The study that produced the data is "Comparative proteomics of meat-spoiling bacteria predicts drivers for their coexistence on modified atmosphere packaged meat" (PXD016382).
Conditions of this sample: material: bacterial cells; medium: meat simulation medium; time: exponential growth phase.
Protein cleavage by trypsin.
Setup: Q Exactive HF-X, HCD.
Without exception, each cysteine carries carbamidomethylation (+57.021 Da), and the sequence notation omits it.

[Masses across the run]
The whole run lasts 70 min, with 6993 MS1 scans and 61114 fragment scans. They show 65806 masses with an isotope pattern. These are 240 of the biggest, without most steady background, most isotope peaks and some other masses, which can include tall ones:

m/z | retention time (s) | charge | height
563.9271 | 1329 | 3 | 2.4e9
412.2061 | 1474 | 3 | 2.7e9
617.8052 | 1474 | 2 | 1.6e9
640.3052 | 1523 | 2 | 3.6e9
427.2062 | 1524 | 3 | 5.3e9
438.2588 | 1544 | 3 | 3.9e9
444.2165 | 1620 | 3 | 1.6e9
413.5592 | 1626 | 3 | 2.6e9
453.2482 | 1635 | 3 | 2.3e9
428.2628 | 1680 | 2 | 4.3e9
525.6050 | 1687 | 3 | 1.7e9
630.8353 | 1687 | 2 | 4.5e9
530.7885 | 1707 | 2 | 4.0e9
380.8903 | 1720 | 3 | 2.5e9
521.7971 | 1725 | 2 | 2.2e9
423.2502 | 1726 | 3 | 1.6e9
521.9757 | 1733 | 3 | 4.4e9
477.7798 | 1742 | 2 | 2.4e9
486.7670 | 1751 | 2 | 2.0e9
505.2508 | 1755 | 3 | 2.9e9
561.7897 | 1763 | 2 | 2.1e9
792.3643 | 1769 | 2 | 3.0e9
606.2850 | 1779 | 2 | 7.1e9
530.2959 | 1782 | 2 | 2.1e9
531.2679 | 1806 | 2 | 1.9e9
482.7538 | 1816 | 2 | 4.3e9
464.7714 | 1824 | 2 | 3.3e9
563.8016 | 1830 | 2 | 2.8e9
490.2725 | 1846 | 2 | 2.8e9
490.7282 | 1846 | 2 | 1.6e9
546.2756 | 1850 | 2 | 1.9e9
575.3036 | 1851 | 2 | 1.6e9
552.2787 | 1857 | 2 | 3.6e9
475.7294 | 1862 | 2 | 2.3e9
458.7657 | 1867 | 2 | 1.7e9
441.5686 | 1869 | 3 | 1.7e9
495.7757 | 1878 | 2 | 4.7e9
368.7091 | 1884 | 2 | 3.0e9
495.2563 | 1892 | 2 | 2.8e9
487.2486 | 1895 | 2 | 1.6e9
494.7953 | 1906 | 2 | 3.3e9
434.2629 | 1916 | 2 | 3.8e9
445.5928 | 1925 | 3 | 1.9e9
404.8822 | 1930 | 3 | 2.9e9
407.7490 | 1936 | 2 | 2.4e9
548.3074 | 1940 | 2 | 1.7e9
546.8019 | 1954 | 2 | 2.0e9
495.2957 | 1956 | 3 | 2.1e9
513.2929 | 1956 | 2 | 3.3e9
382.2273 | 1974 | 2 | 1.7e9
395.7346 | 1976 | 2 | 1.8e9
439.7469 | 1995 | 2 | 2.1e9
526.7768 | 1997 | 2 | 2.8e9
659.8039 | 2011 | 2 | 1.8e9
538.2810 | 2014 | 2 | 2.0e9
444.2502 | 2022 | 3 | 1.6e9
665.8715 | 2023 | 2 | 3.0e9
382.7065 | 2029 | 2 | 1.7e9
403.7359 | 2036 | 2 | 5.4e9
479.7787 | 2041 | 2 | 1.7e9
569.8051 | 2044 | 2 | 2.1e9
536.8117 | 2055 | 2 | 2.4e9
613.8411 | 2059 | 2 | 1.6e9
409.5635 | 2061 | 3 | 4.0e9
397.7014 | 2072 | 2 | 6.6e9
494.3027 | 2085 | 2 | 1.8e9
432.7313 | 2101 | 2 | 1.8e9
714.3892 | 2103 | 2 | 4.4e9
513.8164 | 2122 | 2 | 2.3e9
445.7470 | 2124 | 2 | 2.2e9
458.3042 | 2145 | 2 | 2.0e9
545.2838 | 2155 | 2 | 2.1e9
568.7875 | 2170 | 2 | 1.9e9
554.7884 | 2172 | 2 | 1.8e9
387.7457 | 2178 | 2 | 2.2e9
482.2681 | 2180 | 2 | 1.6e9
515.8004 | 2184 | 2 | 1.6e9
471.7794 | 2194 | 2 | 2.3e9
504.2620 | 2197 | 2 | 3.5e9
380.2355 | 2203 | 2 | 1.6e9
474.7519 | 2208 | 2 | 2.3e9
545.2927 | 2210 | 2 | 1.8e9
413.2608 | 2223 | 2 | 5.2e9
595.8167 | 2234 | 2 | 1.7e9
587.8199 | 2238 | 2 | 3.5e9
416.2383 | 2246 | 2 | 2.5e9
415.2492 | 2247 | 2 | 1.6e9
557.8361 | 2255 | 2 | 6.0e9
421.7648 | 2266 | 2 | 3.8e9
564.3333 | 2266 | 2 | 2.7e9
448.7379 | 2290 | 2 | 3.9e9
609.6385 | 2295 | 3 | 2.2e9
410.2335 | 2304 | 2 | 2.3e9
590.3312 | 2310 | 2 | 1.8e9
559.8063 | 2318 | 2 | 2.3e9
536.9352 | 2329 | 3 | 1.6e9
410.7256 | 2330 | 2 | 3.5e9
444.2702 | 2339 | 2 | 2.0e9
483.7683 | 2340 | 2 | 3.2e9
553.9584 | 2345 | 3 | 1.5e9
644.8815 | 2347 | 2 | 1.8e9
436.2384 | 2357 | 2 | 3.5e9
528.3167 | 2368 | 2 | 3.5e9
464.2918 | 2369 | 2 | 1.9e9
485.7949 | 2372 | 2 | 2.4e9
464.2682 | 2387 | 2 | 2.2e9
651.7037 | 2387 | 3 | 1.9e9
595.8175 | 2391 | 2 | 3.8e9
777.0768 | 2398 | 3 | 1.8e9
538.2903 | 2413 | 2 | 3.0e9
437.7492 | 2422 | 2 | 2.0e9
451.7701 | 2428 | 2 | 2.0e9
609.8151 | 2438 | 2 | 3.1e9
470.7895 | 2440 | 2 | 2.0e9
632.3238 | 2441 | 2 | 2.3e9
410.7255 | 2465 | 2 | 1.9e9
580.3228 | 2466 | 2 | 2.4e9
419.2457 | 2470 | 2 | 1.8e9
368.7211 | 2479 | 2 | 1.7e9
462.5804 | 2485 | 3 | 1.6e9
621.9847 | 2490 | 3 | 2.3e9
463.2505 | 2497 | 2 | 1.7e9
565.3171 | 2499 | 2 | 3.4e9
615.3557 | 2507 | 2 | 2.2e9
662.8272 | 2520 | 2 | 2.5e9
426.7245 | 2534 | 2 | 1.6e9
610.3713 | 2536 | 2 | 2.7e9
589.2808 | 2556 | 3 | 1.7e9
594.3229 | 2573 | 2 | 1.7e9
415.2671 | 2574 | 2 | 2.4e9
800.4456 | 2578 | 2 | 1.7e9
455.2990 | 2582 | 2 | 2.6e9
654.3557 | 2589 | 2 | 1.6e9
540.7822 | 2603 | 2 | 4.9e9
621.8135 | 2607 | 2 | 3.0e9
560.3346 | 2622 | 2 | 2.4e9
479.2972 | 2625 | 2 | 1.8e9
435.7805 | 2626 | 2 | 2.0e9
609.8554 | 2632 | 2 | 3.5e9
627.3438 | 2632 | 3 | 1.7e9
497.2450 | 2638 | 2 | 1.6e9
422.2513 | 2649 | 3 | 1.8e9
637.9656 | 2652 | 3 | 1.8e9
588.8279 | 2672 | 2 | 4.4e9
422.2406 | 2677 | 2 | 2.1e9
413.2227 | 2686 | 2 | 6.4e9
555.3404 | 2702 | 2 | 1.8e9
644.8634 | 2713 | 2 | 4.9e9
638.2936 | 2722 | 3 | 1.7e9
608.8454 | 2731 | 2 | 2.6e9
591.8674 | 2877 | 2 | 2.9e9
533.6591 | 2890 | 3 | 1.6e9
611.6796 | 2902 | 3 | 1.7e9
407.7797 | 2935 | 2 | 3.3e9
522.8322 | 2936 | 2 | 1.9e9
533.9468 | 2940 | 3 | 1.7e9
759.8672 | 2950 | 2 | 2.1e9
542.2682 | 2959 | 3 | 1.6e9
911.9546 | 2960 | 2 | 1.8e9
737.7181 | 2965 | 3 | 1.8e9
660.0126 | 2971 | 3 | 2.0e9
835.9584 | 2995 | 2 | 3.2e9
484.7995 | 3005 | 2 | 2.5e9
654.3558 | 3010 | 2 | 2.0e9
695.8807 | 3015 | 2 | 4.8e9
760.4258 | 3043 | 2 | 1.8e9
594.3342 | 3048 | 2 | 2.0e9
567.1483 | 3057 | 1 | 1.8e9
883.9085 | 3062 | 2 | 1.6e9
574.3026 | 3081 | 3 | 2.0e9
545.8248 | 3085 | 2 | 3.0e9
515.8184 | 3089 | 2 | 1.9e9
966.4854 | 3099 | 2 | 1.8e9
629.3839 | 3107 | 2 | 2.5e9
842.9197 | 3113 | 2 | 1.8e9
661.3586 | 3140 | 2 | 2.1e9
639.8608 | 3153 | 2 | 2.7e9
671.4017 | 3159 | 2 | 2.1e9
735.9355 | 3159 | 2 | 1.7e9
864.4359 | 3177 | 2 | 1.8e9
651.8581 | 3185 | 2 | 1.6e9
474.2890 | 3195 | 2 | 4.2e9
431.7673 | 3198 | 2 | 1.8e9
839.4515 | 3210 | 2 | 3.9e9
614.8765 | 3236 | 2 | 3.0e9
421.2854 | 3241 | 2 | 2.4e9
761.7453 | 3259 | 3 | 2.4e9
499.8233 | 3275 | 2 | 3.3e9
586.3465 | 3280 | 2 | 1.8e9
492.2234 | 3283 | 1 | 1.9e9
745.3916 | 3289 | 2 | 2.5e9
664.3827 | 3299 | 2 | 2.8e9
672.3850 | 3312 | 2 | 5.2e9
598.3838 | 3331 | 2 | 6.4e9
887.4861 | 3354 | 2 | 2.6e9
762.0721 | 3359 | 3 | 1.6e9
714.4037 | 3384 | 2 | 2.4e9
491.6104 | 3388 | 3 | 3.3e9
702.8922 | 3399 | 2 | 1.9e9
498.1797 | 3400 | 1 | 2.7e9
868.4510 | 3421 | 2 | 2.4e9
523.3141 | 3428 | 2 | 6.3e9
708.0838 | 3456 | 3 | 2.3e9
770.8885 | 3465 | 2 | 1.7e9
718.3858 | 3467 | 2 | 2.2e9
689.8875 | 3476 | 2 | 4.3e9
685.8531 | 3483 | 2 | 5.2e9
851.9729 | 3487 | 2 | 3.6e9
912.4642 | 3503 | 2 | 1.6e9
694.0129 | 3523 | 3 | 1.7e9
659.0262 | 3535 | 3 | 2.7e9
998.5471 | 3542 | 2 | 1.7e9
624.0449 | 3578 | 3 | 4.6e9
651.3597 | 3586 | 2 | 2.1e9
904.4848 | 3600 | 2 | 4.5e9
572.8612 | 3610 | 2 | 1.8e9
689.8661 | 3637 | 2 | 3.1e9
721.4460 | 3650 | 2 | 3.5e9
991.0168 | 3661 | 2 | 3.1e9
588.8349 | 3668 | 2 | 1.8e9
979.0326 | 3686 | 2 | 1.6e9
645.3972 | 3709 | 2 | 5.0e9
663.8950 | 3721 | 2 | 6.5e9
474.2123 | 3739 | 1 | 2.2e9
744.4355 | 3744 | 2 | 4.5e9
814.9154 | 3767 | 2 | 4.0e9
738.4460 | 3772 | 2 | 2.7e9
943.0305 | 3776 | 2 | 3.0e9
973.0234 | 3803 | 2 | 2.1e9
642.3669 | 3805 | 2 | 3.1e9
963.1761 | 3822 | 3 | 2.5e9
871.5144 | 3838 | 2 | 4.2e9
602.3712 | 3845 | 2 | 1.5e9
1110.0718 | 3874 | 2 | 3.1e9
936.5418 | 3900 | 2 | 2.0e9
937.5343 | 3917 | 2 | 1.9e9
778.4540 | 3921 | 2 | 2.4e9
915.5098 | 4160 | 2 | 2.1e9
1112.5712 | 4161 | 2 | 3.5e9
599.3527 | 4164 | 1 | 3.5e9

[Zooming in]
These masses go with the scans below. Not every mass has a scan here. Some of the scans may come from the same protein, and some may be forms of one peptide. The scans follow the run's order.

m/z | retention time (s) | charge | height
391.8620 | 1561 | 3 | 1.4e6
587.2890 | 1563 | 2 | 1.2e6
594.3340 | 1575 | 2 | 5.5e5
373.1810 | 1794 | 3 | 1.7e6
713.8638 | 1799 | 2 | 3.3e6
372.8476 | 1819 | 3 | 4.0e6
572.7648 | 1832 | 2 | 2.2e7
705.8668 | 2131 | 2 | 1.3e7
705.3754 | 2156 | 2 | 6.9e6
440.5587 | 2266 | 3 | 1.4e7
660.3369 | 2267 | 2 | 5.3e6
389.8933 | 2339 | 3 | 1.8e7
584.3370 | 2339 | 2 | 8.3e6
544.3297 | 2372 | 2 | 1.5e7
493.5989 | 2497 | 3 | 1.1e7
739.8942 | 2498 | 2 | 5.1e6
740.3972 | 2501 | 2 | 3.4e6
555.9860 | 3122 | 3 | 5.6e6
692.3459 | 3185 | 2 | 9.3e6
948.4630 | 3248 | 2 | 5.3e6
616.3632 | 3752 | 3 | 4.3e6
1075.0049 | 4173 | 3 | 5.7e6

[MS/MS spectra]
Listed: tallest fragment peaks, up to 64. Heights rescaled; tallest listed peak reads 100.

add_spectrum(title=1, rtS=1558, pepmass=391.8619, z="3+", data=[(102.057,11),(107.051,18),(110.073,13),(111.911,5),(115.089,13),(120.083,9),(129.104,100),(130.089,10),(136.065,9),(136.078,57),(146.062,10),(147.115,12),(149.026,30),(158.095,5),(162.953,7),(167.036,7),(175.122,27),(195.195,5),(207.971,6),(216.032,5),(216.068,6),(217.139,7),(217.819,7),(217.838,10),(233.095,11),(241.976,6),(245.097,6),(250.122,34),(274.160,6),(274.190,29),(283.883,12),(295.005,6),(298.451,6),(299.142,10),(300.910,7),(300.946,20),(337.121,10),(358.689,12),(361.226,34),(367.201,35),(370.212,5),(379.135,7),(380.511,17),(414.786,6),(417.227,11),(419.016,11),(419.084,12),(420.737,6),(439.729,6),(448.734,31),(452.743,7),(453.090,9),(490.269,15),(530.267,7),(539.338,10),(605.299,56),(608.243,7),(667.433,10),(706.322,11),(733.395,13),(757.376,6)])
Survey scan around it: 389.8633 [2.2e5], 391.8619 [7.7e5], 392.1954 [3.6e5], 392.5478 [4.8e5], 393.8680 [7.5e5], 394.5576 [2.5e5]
Candidate: NYYKDESVR (confident, 99%)
Annotated peaks: 102.057 is imm E | 136.078 is imm Y | 158.095 is y1-NH3 | 175.122 is y1 | 250.122 is a2 | 274.190 is y2 | 358.689 is y6-NH3 2+ | 361.226 is y3 | 367.201 is y6 2+ | 439.729 is y7-H2O 2+ | 448.734 is y7 2+ | 490.269 is y4 | 530.267 is y8 2+ | 605.299 is y5 | 733.395 is y6

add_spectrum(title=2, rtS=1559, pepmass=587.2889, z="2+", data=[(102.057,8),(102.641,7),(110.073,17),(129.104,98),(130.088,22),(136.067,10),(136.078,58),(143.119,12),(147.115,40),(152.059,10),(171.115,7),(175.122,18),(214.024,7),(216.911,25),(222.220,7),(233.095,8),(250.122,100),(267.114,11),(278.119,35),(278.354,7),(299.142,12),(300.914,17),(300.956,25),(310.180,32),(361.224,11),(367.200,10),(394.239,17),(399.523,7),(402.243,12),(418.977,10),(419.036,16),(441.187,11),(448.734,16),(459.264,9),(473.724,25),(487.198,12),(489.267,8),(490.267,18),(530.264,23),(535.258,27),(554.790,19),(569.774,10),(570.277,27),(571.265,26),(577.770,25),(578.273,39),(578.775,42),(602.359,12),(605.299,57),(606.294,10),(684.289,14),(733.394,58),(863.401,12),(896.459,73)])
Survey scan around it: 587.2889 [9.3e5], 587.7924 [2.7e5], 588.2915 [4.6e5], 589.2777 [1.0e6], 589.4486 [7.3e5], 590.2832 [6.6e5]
Same neutral mass as scan 1, in a different charge state and at about the same time. Recurring here: that scan's y1, y3, y4, y5, y6, y6 2+, y7 2+ and y8 2+.
Candidate: NYYKDESVR (confident, 99%)
Annotated peaks: 102.057 is imm E | 136.078 is imm Y | 175.122 is y1 | 250.122 is a2 | 278.119 is b2 | 361.224 is y3 | 367.200 is y6 2+ | 441.187 is b3 | 448.734 is y7 2+ | 490.267 is y4 | 530.264 is y8 2+ | 578.273 is p-H2O 2+ | 578.775 is p-NH3 2+ | 605.299 is y5 | 733.394 is y6 | 896.459 is y7

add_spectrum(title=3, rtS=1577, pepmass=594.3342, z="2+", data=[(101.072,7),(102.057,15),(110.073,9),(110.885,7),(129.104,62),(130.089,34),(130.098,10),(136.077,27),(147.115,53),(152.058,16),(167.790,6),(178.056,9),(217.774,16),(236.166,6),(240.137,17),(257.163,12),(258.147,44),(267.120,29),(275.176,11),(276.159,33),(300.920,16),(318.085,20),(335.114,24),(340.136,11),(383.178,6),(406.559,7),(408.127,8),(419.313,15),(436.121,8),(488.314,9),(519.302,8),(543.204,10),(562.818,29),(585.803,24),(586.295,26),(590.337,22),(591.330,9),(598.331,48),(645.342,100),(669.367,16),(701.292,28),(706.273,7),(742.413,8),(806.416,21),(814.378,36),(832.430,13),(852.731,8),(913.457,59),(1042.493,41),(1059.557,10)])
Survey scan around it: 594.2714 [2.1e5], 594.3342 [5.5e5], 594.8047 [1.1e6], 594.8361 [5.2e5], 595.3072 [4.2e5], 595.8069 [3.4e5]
Candidate: KGAVYAPPEQK (confident, 99%)
Annotated peaks: 101.072 is imm Q | 102.057 is imm E | 129.104 is y1-H2O | 130.089 is y1-NH3 | 136.077 is imm Y | 147.115 is y1 | 240.137 is b3-NH3 | 257.163 is b3 | 258.147 is y2-NH3 | 275.176 is y2 | 519.302 is b5 | 590.337 is b6 | 598.331 is y5 | 669.367 is y6 | 832.430 is y7 | 1059.557 is y10

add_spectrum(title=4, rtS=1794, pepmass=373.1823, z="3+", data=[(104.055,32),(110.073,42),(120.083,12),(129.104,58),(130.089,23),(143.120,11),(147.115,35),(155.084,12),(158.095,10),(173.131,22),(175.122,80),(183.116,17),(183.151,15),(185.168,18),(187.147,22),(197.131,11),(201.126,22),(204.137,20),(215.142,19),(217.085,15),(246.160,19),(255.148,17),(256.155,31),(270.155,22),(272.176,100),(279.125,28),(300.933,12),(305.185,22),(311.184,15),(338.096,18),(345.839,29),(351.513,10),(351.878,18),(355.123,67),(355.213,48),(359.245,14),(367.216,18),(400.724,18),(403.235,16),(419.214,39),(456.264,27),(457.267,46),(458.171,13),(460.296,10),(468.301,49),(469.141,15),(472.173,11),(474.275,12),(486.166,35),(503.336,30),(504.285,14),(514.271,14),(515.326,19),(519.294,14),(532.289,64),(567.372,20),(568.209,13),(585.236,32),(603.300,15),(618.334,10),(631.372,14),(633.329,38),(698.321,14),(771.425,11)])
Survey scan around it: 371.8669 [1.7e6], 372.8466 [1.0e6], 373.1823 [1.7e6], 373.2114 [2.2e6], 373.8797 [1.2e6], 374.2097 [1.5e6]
Candidate: CGHMVLM(+15.99)PR isolated at M+1 (confident, 99%)
Annotated peaks: 104.055 is imm M | 110.073 is imm H | 158.095 is y1-NH3 | 175.122 is y1 | 255.148 is y2-NH3 | 272.176 is y2 | 351.513 is p-CH4SO 3+ | 355.123 is b3 | 355.213 is y3-CH4SO | 419.214 is y3 | 458.171 is a4 | 468.301 is y4-CH4SO | 486.166 is b4 | 567.372 is y5-CH4SO | 585.236 is b5 | 631.372 is y5 | 698.321 is b6

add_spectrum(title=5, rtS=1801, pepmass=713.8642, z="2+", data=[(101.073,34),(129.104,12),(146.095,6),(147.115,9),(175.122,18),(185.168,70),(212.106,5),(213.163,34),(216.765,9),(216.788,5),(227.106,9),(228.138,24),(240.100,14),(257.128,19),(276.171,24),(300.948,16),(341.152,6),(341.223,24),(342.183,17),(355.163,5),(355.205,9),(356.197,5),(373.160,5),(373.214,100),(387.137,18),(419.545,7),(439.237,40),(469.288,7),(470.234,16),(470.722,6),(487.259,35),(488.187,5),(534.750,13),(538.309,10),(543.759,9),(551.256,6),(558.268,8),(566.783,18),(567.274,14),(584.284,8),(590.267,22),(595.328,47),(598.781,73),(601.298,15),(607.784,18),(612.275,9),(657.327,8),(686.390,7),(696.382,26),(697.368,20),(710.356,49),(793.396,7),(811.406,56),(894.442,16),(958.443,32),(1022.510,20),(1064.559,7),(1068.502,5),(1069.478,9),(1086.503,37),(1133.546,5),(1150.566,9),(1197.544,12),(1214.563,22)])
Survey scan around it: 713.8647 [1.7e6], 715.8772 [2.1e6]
Candidate: IVQQM(+15.99)TN(+0.98)GVYTR (confident, 99%)
Annotated peaks: 101.073 is imm Q | 175.122 is y1 | 185.168 is a2 | 213.163 is b2 | 228.138 is int. VQ | 257.128 is int. QQ | 276.171 is y2 | 341.223 is b3 | 356.197 is int. VQQ | 439.237 is y3 | 469.288 is b4 | 470.722 is y8-H2O 2+ | 534.750 is y9-H2O 2+ | 538.309 is y4 | 543.759 is y9 2+ | 595.328 is y5 | 598.781 is y10-H2O 2+ | 607.784 is y10 2+ | 657.327 is y11 2+ | 710.356 is y6 | 793.396 is y7-H2O | 811.406 is y7 | 894.442 is y8-CH4SO | 958.443 is y8 | 1022.510 is y9-CH4SO | 1068.502 is y9-H2O | 1069.478 is y9-NH3 | 1086.503 is y9 | 1133.546 is b10-H2O | 1150.566 is y10-CH4SO | 1197.544 is y10-NH3 | 1214.563 is y10

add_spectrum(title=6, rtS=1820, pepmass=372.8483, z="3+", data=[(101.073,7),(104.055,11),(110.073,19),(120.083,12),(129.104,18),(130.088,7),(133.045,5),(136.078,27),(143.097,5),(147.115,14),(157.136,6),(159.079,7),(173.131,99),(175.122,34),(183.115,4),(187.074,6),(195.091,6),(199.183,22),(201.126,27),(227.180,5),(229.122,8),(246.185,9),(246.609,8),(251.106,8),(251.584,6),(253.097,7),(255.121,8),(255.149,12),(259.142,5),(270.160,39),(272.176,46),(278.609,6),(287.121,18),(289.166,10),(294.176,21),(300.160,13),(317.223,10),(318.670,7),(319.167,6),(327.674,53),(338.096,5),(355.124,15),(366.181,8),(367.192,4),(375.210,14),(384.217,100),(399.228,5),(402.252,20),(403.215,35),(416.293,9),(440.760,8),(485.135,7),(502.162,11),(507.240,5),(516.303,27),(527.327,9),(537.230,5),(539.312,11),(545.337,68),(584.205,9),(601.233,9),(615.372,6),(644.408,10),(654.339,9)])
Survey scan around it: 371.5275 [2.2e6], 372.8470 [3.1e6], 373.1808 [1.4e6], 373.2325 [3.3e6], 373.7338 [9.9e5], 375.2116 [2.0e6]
Candidate: CGHM(+15.99)VLMPR (confident, 99%)
Annotated peaks: 104.055 is imm M | 110.073 is imm H | 133.045 is a1 | 175.122 is y1 | 251.584 is b4 2+ | 255.149 is y2-NH3 | 272.176 is y2 | 355.124 is b3 | 403.215 is y3 | 502.162 is b4 | 516.303 is y4 | 537.230 is b5-CH4SO | 601.233 is b5 | 615.372 is y5
Likely interfering peptide: TVEVAVK/2 at m/z 373.23, with 147.115 is y1 | 201.126 is b2 | 246.185 is y2 | 317.223 is y3 | 416.293 is y4 | 545.337 is y5 | 644.408 is y6

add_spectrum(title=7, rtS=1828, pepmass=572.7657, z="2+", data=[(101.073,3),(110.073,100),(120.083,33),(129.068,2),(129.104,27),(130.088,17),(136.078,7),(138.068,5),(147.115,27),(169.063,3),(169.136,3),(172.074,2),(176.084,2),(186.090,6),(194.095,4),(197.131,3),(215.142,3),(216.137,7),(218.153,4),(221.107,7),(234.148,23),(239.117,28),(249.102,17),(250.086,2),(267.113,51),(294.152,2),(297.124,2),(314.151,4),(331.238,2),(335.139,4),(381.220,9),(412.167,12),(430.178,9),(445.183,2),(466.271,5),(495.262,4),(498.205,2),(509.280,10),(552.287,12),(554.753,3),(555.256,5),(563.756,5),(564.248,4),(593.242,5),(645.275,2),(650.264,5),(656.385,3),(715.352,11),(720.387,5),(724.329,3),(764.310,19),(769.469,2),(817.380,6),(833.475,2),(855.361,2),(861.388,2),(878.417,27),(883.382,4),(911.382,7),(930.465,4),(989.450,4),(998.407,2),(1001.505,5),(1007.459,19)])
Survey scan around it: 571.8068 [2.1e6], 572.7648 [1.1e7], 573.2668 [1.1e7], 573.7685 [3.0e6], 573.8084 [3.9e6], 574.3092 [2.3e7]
Candidate: HEYYGNFSK (confident, 99%)
Annotated peaks: 110.073 is imm H | 120.083 is imm F | 129.104 is y1-H2O | 130.088 is y1-NH3 | 136.078 is imm Y | 147.115 is y1 | 172.074 is int. GN | 216.137 is y2-H2O | 234.148 is y2 | 239.117 is a2 | 249.102 is b2-H2O | 267.113 is b2 | 297.124 is b4 2+ | 335.139 is int. YGN | 381.220 is y3 | 412.167 is b3-H2O | 430.178 is b3 | 495.262 is y4 | 498.205 is int. YYGN | 552.287 is y5 | 563.756 is p-H2O 2+ | 564.248 is p-NH3 2+ | 593.242 is b4 | 650.264 is b5 | 715.352 is y6 | 764.310 is b6 | 861.388 is y7-NH3 | 878.417 is y7 | 883.382 is a7 | 911.382 is b7 | 989.450 is y8-H2O | 998.407 is b8 | 1007.459 is y8

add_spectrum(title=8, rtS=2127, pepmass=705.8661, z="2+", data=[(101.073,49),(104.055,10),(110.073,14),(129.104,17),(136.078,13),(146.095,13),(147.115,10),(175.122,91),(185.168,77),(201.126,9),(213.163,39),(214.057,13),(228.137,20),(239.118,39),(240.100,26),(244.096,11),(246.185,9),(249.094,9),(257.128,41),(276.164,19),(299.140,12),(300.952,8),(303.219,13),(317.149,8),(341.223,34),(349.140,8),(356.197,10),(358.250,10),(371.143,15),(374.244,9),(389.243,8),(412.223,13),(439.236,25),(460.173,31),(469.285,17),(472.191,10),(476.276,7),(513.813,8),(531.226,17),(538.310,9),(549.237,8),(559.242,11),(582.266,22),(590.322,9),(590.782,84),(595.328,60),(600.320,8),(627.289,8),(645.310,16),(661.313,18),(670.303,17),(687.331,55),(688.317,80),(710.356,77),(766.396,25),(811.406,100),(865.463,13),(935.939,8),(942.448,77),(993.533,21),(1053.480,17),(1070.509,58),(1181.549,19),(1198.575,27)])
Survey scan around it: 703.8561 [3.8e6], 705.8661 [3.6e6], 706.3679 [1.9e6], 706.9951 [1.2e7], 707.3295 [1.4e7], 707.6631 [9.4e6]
Against scan 5, this peptide measures about 16.00 Da lighter. The peaks in common include scan 5's b3, b4, y1, y3, y4, y5, y6 and y7. Moved by the same mass: scan 5's y8 to 942.448, y9 to 1070.509, y10 to 1198.575.
Candidate: IVQQMTN(+0.98)GVYTR (confident, 99%)
Annotated peaks: 101.073 is imm Q | 104.055 is imm M | 136.078 is imm Y | 175.122 is y1 | 185.168 is a2 | 213.163 is b2 | 228.137 is int. VQ | 257.128 is int. QQ | 341.223 is b3 | 356.197 is int. VQQ | 439.236 is y3 | 469.285 is b4 | 538.310 is y4 | 590.782 is y10-H2O 2+ | 595.328 is y5 | 600.320 is b5 | 710.356 is y6 | 811.406 is y7 | 942.448 is y8 | 1053.480 is y9-NH3 | 1070.509 is y9 | 1181.549 is y10-NH3 | 1198.575 is y10

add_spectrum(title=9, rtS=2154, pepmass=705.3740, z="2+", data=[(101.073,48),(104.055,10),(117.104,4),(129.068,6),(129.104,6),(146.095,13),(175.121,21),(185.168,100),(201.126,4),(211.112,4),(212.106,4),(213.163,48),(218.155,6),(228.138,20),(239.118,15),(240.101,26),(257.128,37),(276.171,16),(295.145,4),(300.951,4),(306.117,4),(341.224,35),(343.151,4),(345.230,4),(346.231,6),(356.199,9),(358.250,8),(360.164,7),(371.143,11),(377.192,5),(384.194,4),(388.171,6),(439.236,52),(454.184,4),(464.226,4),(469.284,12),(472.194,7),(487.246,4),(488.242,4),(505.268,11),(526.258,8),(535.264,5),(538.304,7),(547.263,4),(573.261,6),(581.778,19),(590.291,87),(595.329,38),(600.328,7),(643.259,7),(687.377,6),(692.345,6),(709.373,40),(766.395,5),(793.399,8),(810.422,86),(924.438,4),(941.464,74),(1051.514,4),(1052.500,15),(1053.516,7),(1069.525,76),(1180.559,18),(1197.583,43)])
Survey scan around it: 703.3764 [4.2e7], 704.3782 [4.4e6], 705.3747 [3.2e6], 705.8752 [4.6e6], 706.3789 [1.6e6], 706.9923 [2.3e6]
Relative to scan 8, the neutral mass is about 0.98 Da lighter. The peaks in common include scan 8's b2, b3, b4, b5, y1, y3, y4 and y5. Moved by the same mass: that scan's y6 to 709.373, y7 to 810.422, y8 to 941.464, y9 to 1069.525, y10 to 1197.583.
Candidate: IVQQMTNGVYTR (confident, 99%)
Annotated peaks: 101.073 is imm Q | 104.055 is imm M | 175.121 is y1 | 185.168 is a2 | 213.163 is b2 | 228.138 is int. VQ | 257.128 is int. QQ | 276.171 is y2 | 341.224 is b3 | 356.199 is int. VQQ | 388.171 is int. QQM | 439.236 is y3 | 469.284 is b4 | 526.258 is y9-H2O 2+ | 535.264 is y9 2+ | 538.304 is y4 | 590.291 is y10-H2O 2+ | 595.329 is y5 | 600.328 is b5 | 692.345 is y6-NH3 | 709.373 is y6 | 793.399 is y7-NH3 | 810.422 is y7 | 924.438 is y8-NH3 | 941.464 is y8 | 1051.514 is y9-H2O | 1052.500 is y9-NH3 | 1069.525 is y9 | 1180.559 is y10-NH3 | 1197.583 is y10

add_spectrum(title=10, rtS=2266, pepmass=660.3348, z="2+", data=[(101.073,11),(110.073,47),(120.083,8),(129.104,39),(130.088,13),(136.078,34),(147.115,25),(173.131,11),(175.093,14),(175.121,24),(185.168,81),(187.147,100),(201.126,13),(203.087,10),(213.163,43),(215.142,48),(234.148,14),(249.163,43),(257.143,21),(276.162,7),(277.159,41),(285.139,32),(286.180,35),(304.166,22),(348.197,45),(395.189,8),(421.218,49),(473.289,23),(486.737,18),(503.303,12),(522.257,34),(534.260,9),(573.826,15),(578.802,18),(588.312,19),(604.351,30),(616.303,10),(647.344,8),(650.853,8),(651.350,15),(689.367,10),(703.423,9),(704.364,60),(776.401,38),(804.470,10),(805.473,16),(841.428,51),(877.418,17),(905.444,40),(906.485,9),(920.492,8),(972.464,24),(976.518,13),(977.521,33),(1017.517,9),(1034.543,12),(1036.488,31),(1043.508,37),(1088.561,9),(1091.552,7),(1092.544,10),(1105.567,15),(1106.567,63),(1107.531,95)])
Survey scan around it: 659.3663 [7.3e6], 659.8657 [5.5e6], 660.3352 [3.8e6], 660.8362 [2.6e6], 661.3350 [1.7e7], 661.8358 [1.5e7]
Candidate: YLAMHGLTEER (confident, 99%)
Annotated peaks: 110.073 is imm H | 136.078 is imm Y | 175.121 is y1 | 249.163 is a2 | 277.159 is b2 | 304.166 is y2 | 348.197 is b3 | 421.218 is y7 2+ | 486.737 is y8 2+ | 522.257 is y9 2+ | 534.260 is y4 | 578.802 is y10 2+ | 616.303 is b5 | 647.344 is y5 | 704.364 is y6 | 841.428 is y7 | 972.464 is y8 | 1043.508 is y9
Likely interfering peptide: TIAMESTDGLQR/2 at m/z 661.33, with 215.142 is b2 | 286.180 is b3 | 473.289 is y4 | 689.367 is y6 | 776.401 is y7 | 905.444 is y8 | 1036.488 is y9 | 1107.531 is y10

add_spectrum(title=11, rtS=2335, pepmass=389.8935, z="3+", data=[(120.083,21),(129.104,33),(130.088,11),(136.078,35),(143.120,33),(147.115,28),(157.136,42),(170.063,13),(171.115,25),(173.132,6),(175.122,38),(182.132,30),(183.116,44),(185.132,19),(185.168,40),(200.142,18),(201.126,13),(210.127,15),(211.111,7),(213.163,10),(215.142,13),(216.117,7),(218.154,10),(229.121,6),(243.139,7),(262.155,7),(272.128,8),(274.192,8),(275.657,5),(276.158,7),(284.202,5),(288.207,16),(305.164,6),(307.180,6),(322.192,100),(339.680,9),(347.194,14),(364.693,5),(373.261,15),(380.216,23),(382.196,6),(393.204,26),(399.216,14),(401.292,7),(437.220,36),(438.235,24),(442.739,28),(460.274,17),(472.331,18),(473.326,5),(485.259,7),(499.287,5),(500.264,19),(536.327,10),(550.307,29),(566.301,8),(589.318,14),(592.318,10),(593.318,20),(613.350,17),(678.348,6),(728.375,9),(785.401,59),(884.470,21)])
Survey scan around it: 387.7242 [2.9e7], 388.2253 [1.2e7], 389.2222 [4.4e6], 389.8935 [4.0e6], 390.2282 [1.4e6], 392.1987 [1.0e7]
Candidate: VAIVGDLTHSR (confident, 99%)
Annotated peaks: 143.120 is a2 | 171.115 is b2 | 175.122 is y1 | 262.155 is y2 | 272.128 is int. VGD | 284.202 is b3 | 307.180 is y5 2+ | 364.693 is y6 2+ | 393.204 is y7 2+ | 399.216 is y3 | 442.739 is y8 2+ | 499.287 is y9 2+ | 500.264 is y4 | 613.350 is y5 | 728.375 is y6 | 785.401 is y7 | 884.470 is y8

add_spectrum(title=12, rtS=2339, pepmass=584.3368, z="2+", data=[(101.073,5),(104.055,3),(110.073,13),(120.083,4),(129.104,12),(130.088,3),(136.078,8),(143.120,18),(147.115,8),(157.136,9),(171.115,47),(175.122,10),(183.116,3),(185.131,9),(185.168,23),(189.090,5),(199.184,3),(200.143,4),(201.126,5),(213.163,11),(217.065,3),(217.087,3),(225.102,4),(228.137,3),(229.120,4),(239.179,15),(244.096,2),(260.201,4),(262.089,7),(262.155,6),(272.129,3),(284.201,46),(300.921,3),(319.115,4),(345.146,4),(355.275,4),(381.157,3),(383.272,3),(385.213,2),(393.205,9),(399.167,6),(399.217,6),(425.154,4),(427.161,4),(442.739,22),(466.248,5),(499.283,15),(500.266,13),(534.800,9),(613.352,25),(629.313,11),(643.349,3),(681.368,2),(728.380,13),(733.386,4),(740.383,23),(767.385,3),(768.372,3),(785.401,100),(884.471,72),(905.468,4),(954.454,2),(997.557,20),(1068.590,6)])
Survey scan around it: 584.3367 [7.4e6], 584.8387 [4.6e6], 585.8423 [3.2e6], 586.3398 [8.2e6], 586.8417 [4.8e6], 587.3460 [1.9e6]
The same neutral mass as scan 11, in a different charge state and at about the same time. Shared peaks include scan 11's y4, y5, y6, y7, y7 2+, y8, y8 2+ and y9 2+.
Candidate: VAIVGDLTHSR (confident, 99%)
Annotated peaks: 110.073 is imm H | 143.120 is a2 | 157.136 is int. AI-CO | 171.115 is b2 | 175.122 is y1 | 185.131 is int. AI | 185.168 is int. IV-CO | 201.126 is int. DL-CO | 213.163 is int. IV | 225.102 is int. HS | 229.120 is int. DL | 262.155 is y2 | 272.129 is int. VGD | 284.201 is b3 | 355.275 is a4 | 383.272 is b4 | 385.213 is int. IVGD | 393.205 is y7 2+ | 399.217 is y3 | 442.739 is y8 2+ | 499.283 is y9 2+ | 500.266 is y4 | 534.800 is y10 2+ | 613.352 is y5 | 728.380 is y6 | 767.385 is y7-H2O | 768.372 is y7-NH3 | 785.401 is y7 | 884.471 is y8 | 997.557 is y9 | 1068.590 is y10

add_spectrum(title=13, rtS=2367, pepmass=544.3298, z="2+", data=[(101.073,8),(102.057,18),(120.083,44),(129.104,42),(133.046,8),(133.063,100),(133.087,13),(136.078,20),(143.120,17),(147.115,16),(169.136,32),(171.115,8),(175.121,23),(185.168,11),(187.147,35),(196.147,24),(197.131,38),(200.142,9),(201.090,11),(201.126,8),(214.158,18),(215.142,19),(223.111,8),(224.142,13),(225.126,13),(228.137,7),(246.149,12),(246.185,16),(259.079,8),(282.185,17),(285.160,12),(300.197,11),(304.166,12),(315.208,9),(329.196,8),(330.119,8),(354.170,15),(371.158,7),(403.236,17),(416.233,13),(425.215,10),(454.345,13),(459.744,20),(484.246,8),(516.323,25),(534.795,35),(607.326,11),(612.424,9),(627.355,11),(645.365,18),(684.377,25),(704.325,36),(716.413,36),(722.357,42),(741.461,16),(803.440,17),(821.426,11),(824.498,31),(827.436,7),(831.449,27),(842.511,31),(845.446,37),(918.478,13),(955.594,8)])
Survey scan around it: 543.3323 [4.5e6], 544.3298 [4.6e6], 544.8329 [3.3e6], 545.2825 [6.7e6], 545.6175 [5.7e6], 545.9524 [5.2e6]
Candidate: KILVSAETIN (fairly confident, 90%)
Annotated peaks: 102.057 is imm E | 133.063 is y1 | 228.137 is y2-H2O | 246.149 is y2 | 454.345 is b4 | 741.461 is b7 | 824.498 is b8-H2O | 842.511 is b8 | 955.594 is b9
Likely interfering peptide: RLIEDGFVCQSGPR/3 at m/z 545.28, with 175.121 is y1 | 329.196 is y3 | 416.233 is y4 | 627.355 is b5 | 684.377 is b6 | 704.325 is y6 | 831.449 is b7

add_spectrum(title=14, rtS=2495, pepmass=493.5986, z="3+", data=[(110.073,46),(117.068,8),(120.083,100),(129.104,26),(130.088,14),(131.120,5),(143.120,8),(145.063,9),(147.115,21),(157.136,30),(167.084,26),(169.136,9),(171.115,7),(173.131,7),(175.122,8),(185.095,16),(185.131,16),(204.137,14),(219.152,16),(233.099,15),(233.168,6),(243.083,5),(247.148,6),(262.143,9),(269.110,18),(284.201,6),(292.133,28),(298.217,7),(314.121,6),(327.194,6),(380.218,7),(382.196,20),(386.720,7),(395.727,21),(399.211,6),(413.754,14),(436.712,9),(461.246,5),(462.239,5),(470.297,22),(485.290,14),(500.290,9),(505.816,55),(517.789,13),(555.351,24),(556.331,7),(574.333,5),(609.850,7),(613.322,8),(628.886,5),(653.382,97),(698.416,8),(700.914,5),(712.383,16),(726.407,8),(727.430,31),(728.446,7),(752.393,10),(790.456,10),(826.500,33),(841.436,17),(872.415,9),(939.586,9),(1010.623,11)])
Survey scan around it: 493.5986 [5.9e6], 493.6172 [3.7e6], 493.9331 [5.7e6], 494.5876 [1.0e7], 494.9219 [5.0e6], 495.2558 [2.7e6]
Candidate: EMAIIMHPAPVNR (confident, 99%)
Annotated peaks: 110.073 is imm H | 175.122 is y1 | 233.099 is a2 | 243.083 is b2-H2O | 298.217 is int. AII | 314.121 is b3-H2O | 327.194 is y6 2+ | 382.196 is int. IMH | 395.727 is y7 2+ | 461.246 is y8 2+ | 462.239 is b8 2+ | 485.290 is y4 | 517.789 is y9 2+ | 556.331 is y5 | 574.333 is y10 2+ | 609.850 is y11 2+ | 653.382 is y6

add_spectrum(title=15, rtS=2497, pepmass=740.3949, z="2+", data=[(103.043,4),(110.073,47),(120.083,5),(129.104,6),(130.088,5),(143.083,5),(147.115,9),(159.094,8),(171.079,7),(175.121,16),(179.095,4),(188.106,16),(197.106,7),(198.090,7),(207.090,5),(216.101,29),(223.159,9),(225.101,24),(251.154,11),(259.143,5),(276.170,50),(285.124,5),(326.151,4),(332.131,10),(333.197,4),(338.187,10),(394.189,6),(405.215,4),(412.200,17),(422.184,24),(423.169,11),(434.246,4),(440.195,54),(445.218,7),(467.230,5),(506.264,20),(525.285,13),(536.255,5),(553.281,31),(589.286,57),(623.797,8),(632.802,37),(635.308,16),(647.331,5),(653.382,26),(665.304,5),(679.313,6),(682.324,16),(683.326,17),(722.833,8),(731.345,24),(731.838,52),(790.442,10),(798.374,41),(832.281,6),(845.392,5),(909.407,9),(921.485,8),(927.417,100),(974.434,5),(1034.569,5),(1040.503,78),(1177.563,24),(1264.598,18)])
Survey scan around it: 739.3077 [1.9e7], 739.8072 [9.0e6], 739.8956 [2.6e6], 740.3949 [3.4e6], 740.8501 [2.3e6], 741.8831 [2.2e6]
Candidate: EMAIIMHPAPVNR isolated at M+1 (tentative, 60%)
Annotated peaks: 110.073 is imm H | 175.121 is y1 | 332.131 is b3 | 445.218 is b4 | 653.382 is y6 | 790.442 is y7 | 921.485 is y8 | 1034.569 is y9

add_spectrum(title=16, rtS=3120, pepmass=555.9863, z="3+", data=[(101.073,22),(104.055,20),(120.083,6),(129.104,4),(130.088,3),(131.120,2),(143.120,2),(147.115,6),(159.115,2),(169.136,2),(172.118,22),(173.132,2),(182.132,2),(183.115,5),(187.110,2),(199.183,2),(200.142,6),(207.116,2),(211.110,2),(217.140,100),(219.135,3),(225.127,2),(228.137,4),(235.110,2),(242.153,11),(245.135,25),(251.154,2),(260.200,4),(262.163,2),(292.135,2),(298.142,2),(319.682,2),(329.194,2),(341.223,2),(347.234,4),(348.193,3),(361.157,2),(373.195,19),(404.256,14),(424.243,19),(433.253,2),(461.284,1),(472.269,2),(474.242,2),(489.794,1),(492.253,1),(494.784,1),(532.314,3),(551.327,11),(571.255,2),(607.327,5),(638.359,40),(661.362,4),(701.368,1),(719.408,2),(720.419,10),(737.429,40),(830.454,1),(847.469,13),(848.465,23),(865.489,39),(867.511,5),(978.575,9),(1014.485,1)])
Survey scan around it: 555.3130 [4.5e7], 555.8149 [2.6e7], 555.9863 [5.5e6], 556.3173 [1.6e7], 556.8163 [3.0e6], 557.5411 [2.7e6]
Candidate: LHLENLVSVEALSNK (fairly confident, 90%)
Annotated peaks: 129.104 is y1-H2O | 130.088 is y1-NH3 | 147.115 is y1 | 251.154 is b2 | 348.193 is y3 | 494.784 is b9-NH3 2+ | 532.314 is y5 | 607.327 is b5 | 661.362 is y6 | 720.419 is b6 | 847.469 is y8
Likely interfering peptide: MLQVSFGSLK/2 at m/z 555.31, with 245.135 is b2 | 260.200 is y2 | 347.234 is y3 | 373.195 is b3 | 404.256 is y4 | 472.269 is b4 | 551.327 is y5 | 638.359 is y6 | 737.429 is y7 | 865.489 is y8 | 978.575 is y9

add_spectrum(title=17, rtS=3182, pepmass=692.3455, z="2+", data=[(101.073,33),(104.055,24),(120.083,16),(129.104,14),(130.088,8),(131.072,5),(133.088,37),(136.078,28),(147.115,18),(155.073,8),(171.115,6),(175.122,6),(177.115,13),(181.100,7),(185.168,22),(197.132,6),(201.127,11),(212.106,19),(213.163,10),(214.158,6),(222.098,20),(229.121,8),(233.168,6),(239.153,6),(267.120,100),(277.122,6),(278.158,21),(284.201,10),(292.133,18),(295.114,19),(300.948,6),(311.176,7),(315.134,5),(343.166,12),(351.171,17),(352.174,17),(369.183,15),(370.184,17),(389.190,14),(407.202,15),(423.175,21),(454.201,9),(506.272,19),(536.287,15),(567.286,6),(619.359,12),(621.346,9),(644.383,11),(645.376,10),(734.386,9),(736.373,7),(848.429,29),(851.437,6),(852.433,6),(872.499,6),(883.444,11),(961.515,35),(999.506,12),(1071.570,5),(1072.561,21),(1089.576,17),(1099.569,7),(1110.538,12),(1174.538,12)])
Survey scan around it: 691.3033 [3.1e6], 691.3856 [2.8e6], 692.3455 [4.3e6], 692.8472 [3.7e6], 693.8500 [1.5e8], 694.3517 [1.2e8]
Candidate: MYQLNDIVEMK (confident, 99%)
Annotated peaks: 101.073 is imm Q | 104.055 is imm M | 129.104 is y1-H2O | 130.088 is y1-NH3 | 136.078 is imm Y | 147.115 is y1 | 185.168 is int. IV-CO | 201.127 is int. DI-CO | 213.163 is int. IV | 229.121 is int. DI | 267.120 is a2 | 278.158 is y2 | 292.133 is int. YQ | 295.114 is b2 | 343.166 is int. LND | 389.190 is y3-H2O | 407.202 is y3 | 423.175 is b3 | 506.272 is y4 | 536.287 is y9-H2O 2+ | 619.359 is y5 | 734.386 is y6 | 848.429 is y7 | 961.515 is y8 | 1071.570 is y9-H2O | 1089.576 is y9

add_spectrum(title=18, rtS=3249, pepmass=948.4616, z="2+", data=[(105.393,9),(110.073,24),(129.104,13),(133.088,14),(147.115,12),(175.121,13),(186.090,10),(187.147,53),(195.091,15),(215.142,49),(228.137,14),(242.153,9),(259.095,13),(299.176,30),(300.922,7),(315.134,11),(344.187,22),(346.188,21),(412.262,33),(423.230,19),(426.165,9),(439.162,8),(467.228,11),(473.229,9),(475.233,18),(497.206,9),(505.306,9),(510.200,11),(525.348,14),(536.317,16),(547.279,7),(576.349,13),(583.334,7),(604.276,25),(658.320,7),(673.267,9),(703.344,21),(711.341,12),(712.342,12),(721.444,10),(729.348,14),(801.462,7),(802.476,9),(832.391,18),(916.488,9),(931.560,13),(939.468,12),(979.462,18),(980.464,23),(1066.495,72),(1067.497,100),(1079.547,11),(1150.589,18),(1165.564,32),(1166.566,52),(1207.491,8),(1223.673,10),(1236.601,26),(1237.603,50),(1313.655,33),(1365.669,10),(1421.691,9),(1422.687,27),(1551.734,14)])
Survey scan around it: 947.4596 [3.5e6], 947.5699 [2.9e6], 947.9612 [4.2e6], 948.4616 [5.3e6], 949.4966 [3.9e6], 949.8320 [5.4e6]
Candidate: HGDEAYYEELIASTGIK (fairly confident, 90%)
Annotated peaks: 110.073 is imm H | 129.104 is y1-H2O | 147.115 is y1 | 195.091 is b2 | 439.162 is b4 | 505.306 is y5 | 510.200 is b5 | 576.349 is y6 | 673.267 is b6 | 931.560 is y9 | 939.468 is p-H2O 2+ | 1207.491 is b10 | 1223.673 is y11
Likely interfering peptide: TLEEGQAVSFEVEEGNR/2 at m/z 947.46, with 175.121 is y1 | 215.142 is b2 | 344.187 is b3 | 346.188 is y3 | 473.229 is b4 | 475.233 is y4 | 604.276 is y5 | 703.344 is y6 | 729.348 is b7 | 832.391 is y7 | 979.462 is y8 | 1066.495 is y9 | 1165.564 is y10 | 1236.601 is y11 | 1421.691 is y13

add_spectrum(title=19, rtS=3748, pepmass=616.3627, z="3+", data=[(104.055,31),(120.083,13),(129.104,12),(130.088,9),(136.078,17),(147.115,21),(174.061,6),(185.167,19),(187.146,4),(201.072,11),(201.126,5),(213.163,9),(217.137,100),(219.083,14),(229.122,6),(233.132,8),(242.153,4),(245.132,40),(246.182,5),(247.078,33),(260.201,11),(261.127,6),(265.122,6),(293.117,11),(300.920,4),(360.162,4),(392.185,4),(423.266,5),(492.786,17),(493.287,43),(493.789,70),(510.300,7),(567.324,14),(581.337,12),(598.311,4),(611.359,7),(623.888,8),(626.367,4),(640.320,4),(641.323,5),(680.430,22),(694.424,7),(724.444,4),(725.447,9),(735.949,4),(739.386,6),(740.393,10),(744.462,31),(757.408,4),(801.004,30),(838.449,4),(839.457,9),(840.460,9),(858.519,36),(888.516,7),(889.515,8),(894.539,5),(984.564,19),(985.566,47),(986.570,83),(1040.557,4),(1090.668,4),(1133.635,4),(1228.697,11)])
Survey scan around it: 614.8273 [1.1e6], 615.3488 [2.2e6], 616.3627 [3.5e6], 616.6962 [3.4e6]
Candidate: MDIQLRPVSLLASYLK (confident, 99%)
Annotated peaks: 104.055 is imm M | 129.104 is y1-H2O | 130.088 is y1-NH3 | 136.078 is imm Y | 147.115 is y1 | 219.083 is a2 | 247.078 is b2 | 260.201 is y2 | 360.162 is b3 | 423.266 is y3 | 510.300 is y4 | 581.337 is y5 | 623.888 is y11 2+ | 680.430 is y12 2+ | 694.424 is y6 | 735.949 is y13-NH3 2+ | 740.393 is b6-NH3 | 744.462 is y13 2+ | 757.408 is b6 | 801.004 is y14 2+ | 858.519 is y15 2+ | 894.539 is y8 | 1090.668 is y10

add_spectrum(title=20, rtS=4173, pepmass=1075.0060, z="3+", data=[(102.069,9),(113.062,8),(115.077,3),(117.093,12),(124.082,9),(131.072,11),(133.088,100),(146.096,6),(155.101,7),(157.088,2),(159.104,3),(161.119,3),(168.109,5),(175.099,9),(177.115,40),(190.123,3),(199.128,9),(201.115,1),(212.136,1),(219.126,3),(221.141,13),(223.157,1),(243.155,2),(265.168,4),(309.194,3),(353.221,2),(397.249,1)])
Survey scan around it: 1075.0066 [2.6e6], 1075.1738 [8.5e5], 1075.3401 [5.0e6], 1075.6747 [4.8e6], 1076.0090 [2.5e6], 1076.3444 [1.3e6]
Candidate: not identified

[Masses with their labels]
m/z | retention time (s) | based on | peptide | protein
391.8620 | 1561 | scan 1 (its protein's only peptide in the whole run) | NYYKDESVR | Y-family DNA polymerase (A0AAW8RBV3) (rests on one peptide)
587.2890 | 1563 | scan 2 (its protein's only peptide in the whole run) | NYYKDESVR | Y-family DNA polymerase (A0AAW8RBV3) (rests on one peptide)
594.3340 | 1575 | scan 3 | KGAVYAPPEQK | pyrB
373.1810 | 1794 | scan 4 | CGHMVLM(+15.99)PR isolated at M+1 | DUF951 domain-containing protein (A0A2R8A433)
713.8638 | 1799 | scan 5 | IVQQM(+15.99)TN(+0.98)GVYTR | pyrB
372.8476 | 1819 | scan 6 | CGHM(+15.99)VLMPR | DUF951 domain-containing protein (A0A2R8A433)
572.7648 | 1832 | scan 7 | HEYYGNFSK | pyrB
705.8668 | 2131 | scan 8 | IVQQMTN(+0.98)GVYTR | pyrB
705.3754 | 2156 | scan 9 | IVQQMTNGVYTR | pyrB
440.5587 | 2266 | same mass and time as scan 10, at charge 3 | YLAMHGLTEER | pyrB
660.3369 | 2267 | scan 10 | YLAMHGLTEER | pyrB
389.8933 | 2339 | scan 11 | VAIVGDLTHSR | pyrB
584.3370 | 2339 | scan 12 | VAIVGDLTHSR | pyrB
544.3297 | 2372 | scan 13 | KILVSAETIN | DUF951 domain-containing protein (A0A2R8A433)
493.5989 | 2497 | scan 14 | EMAIIMHPAPVNR | pyrB
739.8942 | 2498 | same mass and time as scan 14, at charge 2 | EMAIIMHPAPVNR | pyrB
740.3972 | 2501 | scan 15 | EMAIIMHPAPVNR isolated at M+1 (uncertain) | pyrB, if the peptide is right
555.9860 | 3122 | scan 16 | LHLENLVSVEALSNK | pyrB
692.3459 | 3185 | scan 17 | MYQLNDIVEMK | DUF951 domain-containing protein (A0A2R8A433)
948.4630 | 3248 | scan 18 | HGDEAYYEELIASTGIK | pyrB
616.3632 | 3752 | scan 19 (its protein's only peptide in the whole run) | MDIQLRPVSLLASYLK | Aminoglycoside 6-adenylyltransferase (A0AAW8R978) (rests on one peptide)
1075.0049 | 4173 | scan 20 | not assigned | -

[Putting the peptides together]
- Scans 3, 5, 7, 8, 9, 10, 11, 12, 14, 16 and 18: 8 peptides of Aspartate carbamoyltransferase (pyrB, A0A2R8A043). These scans cover residues 8-22, 36-46, 109-125, 161-171, 229-237, 240-250, 256-268 and 284-295 of its 303 residues. Scan 15 may belong here too.
- Scans 4, 6, 13 and 17: 3 peptides of DUF951 domain-containing protein (CKN69_02370, A0A2R8A433). These scans cover residues 1-11, 37-45 and 54-63 of its 63 residues.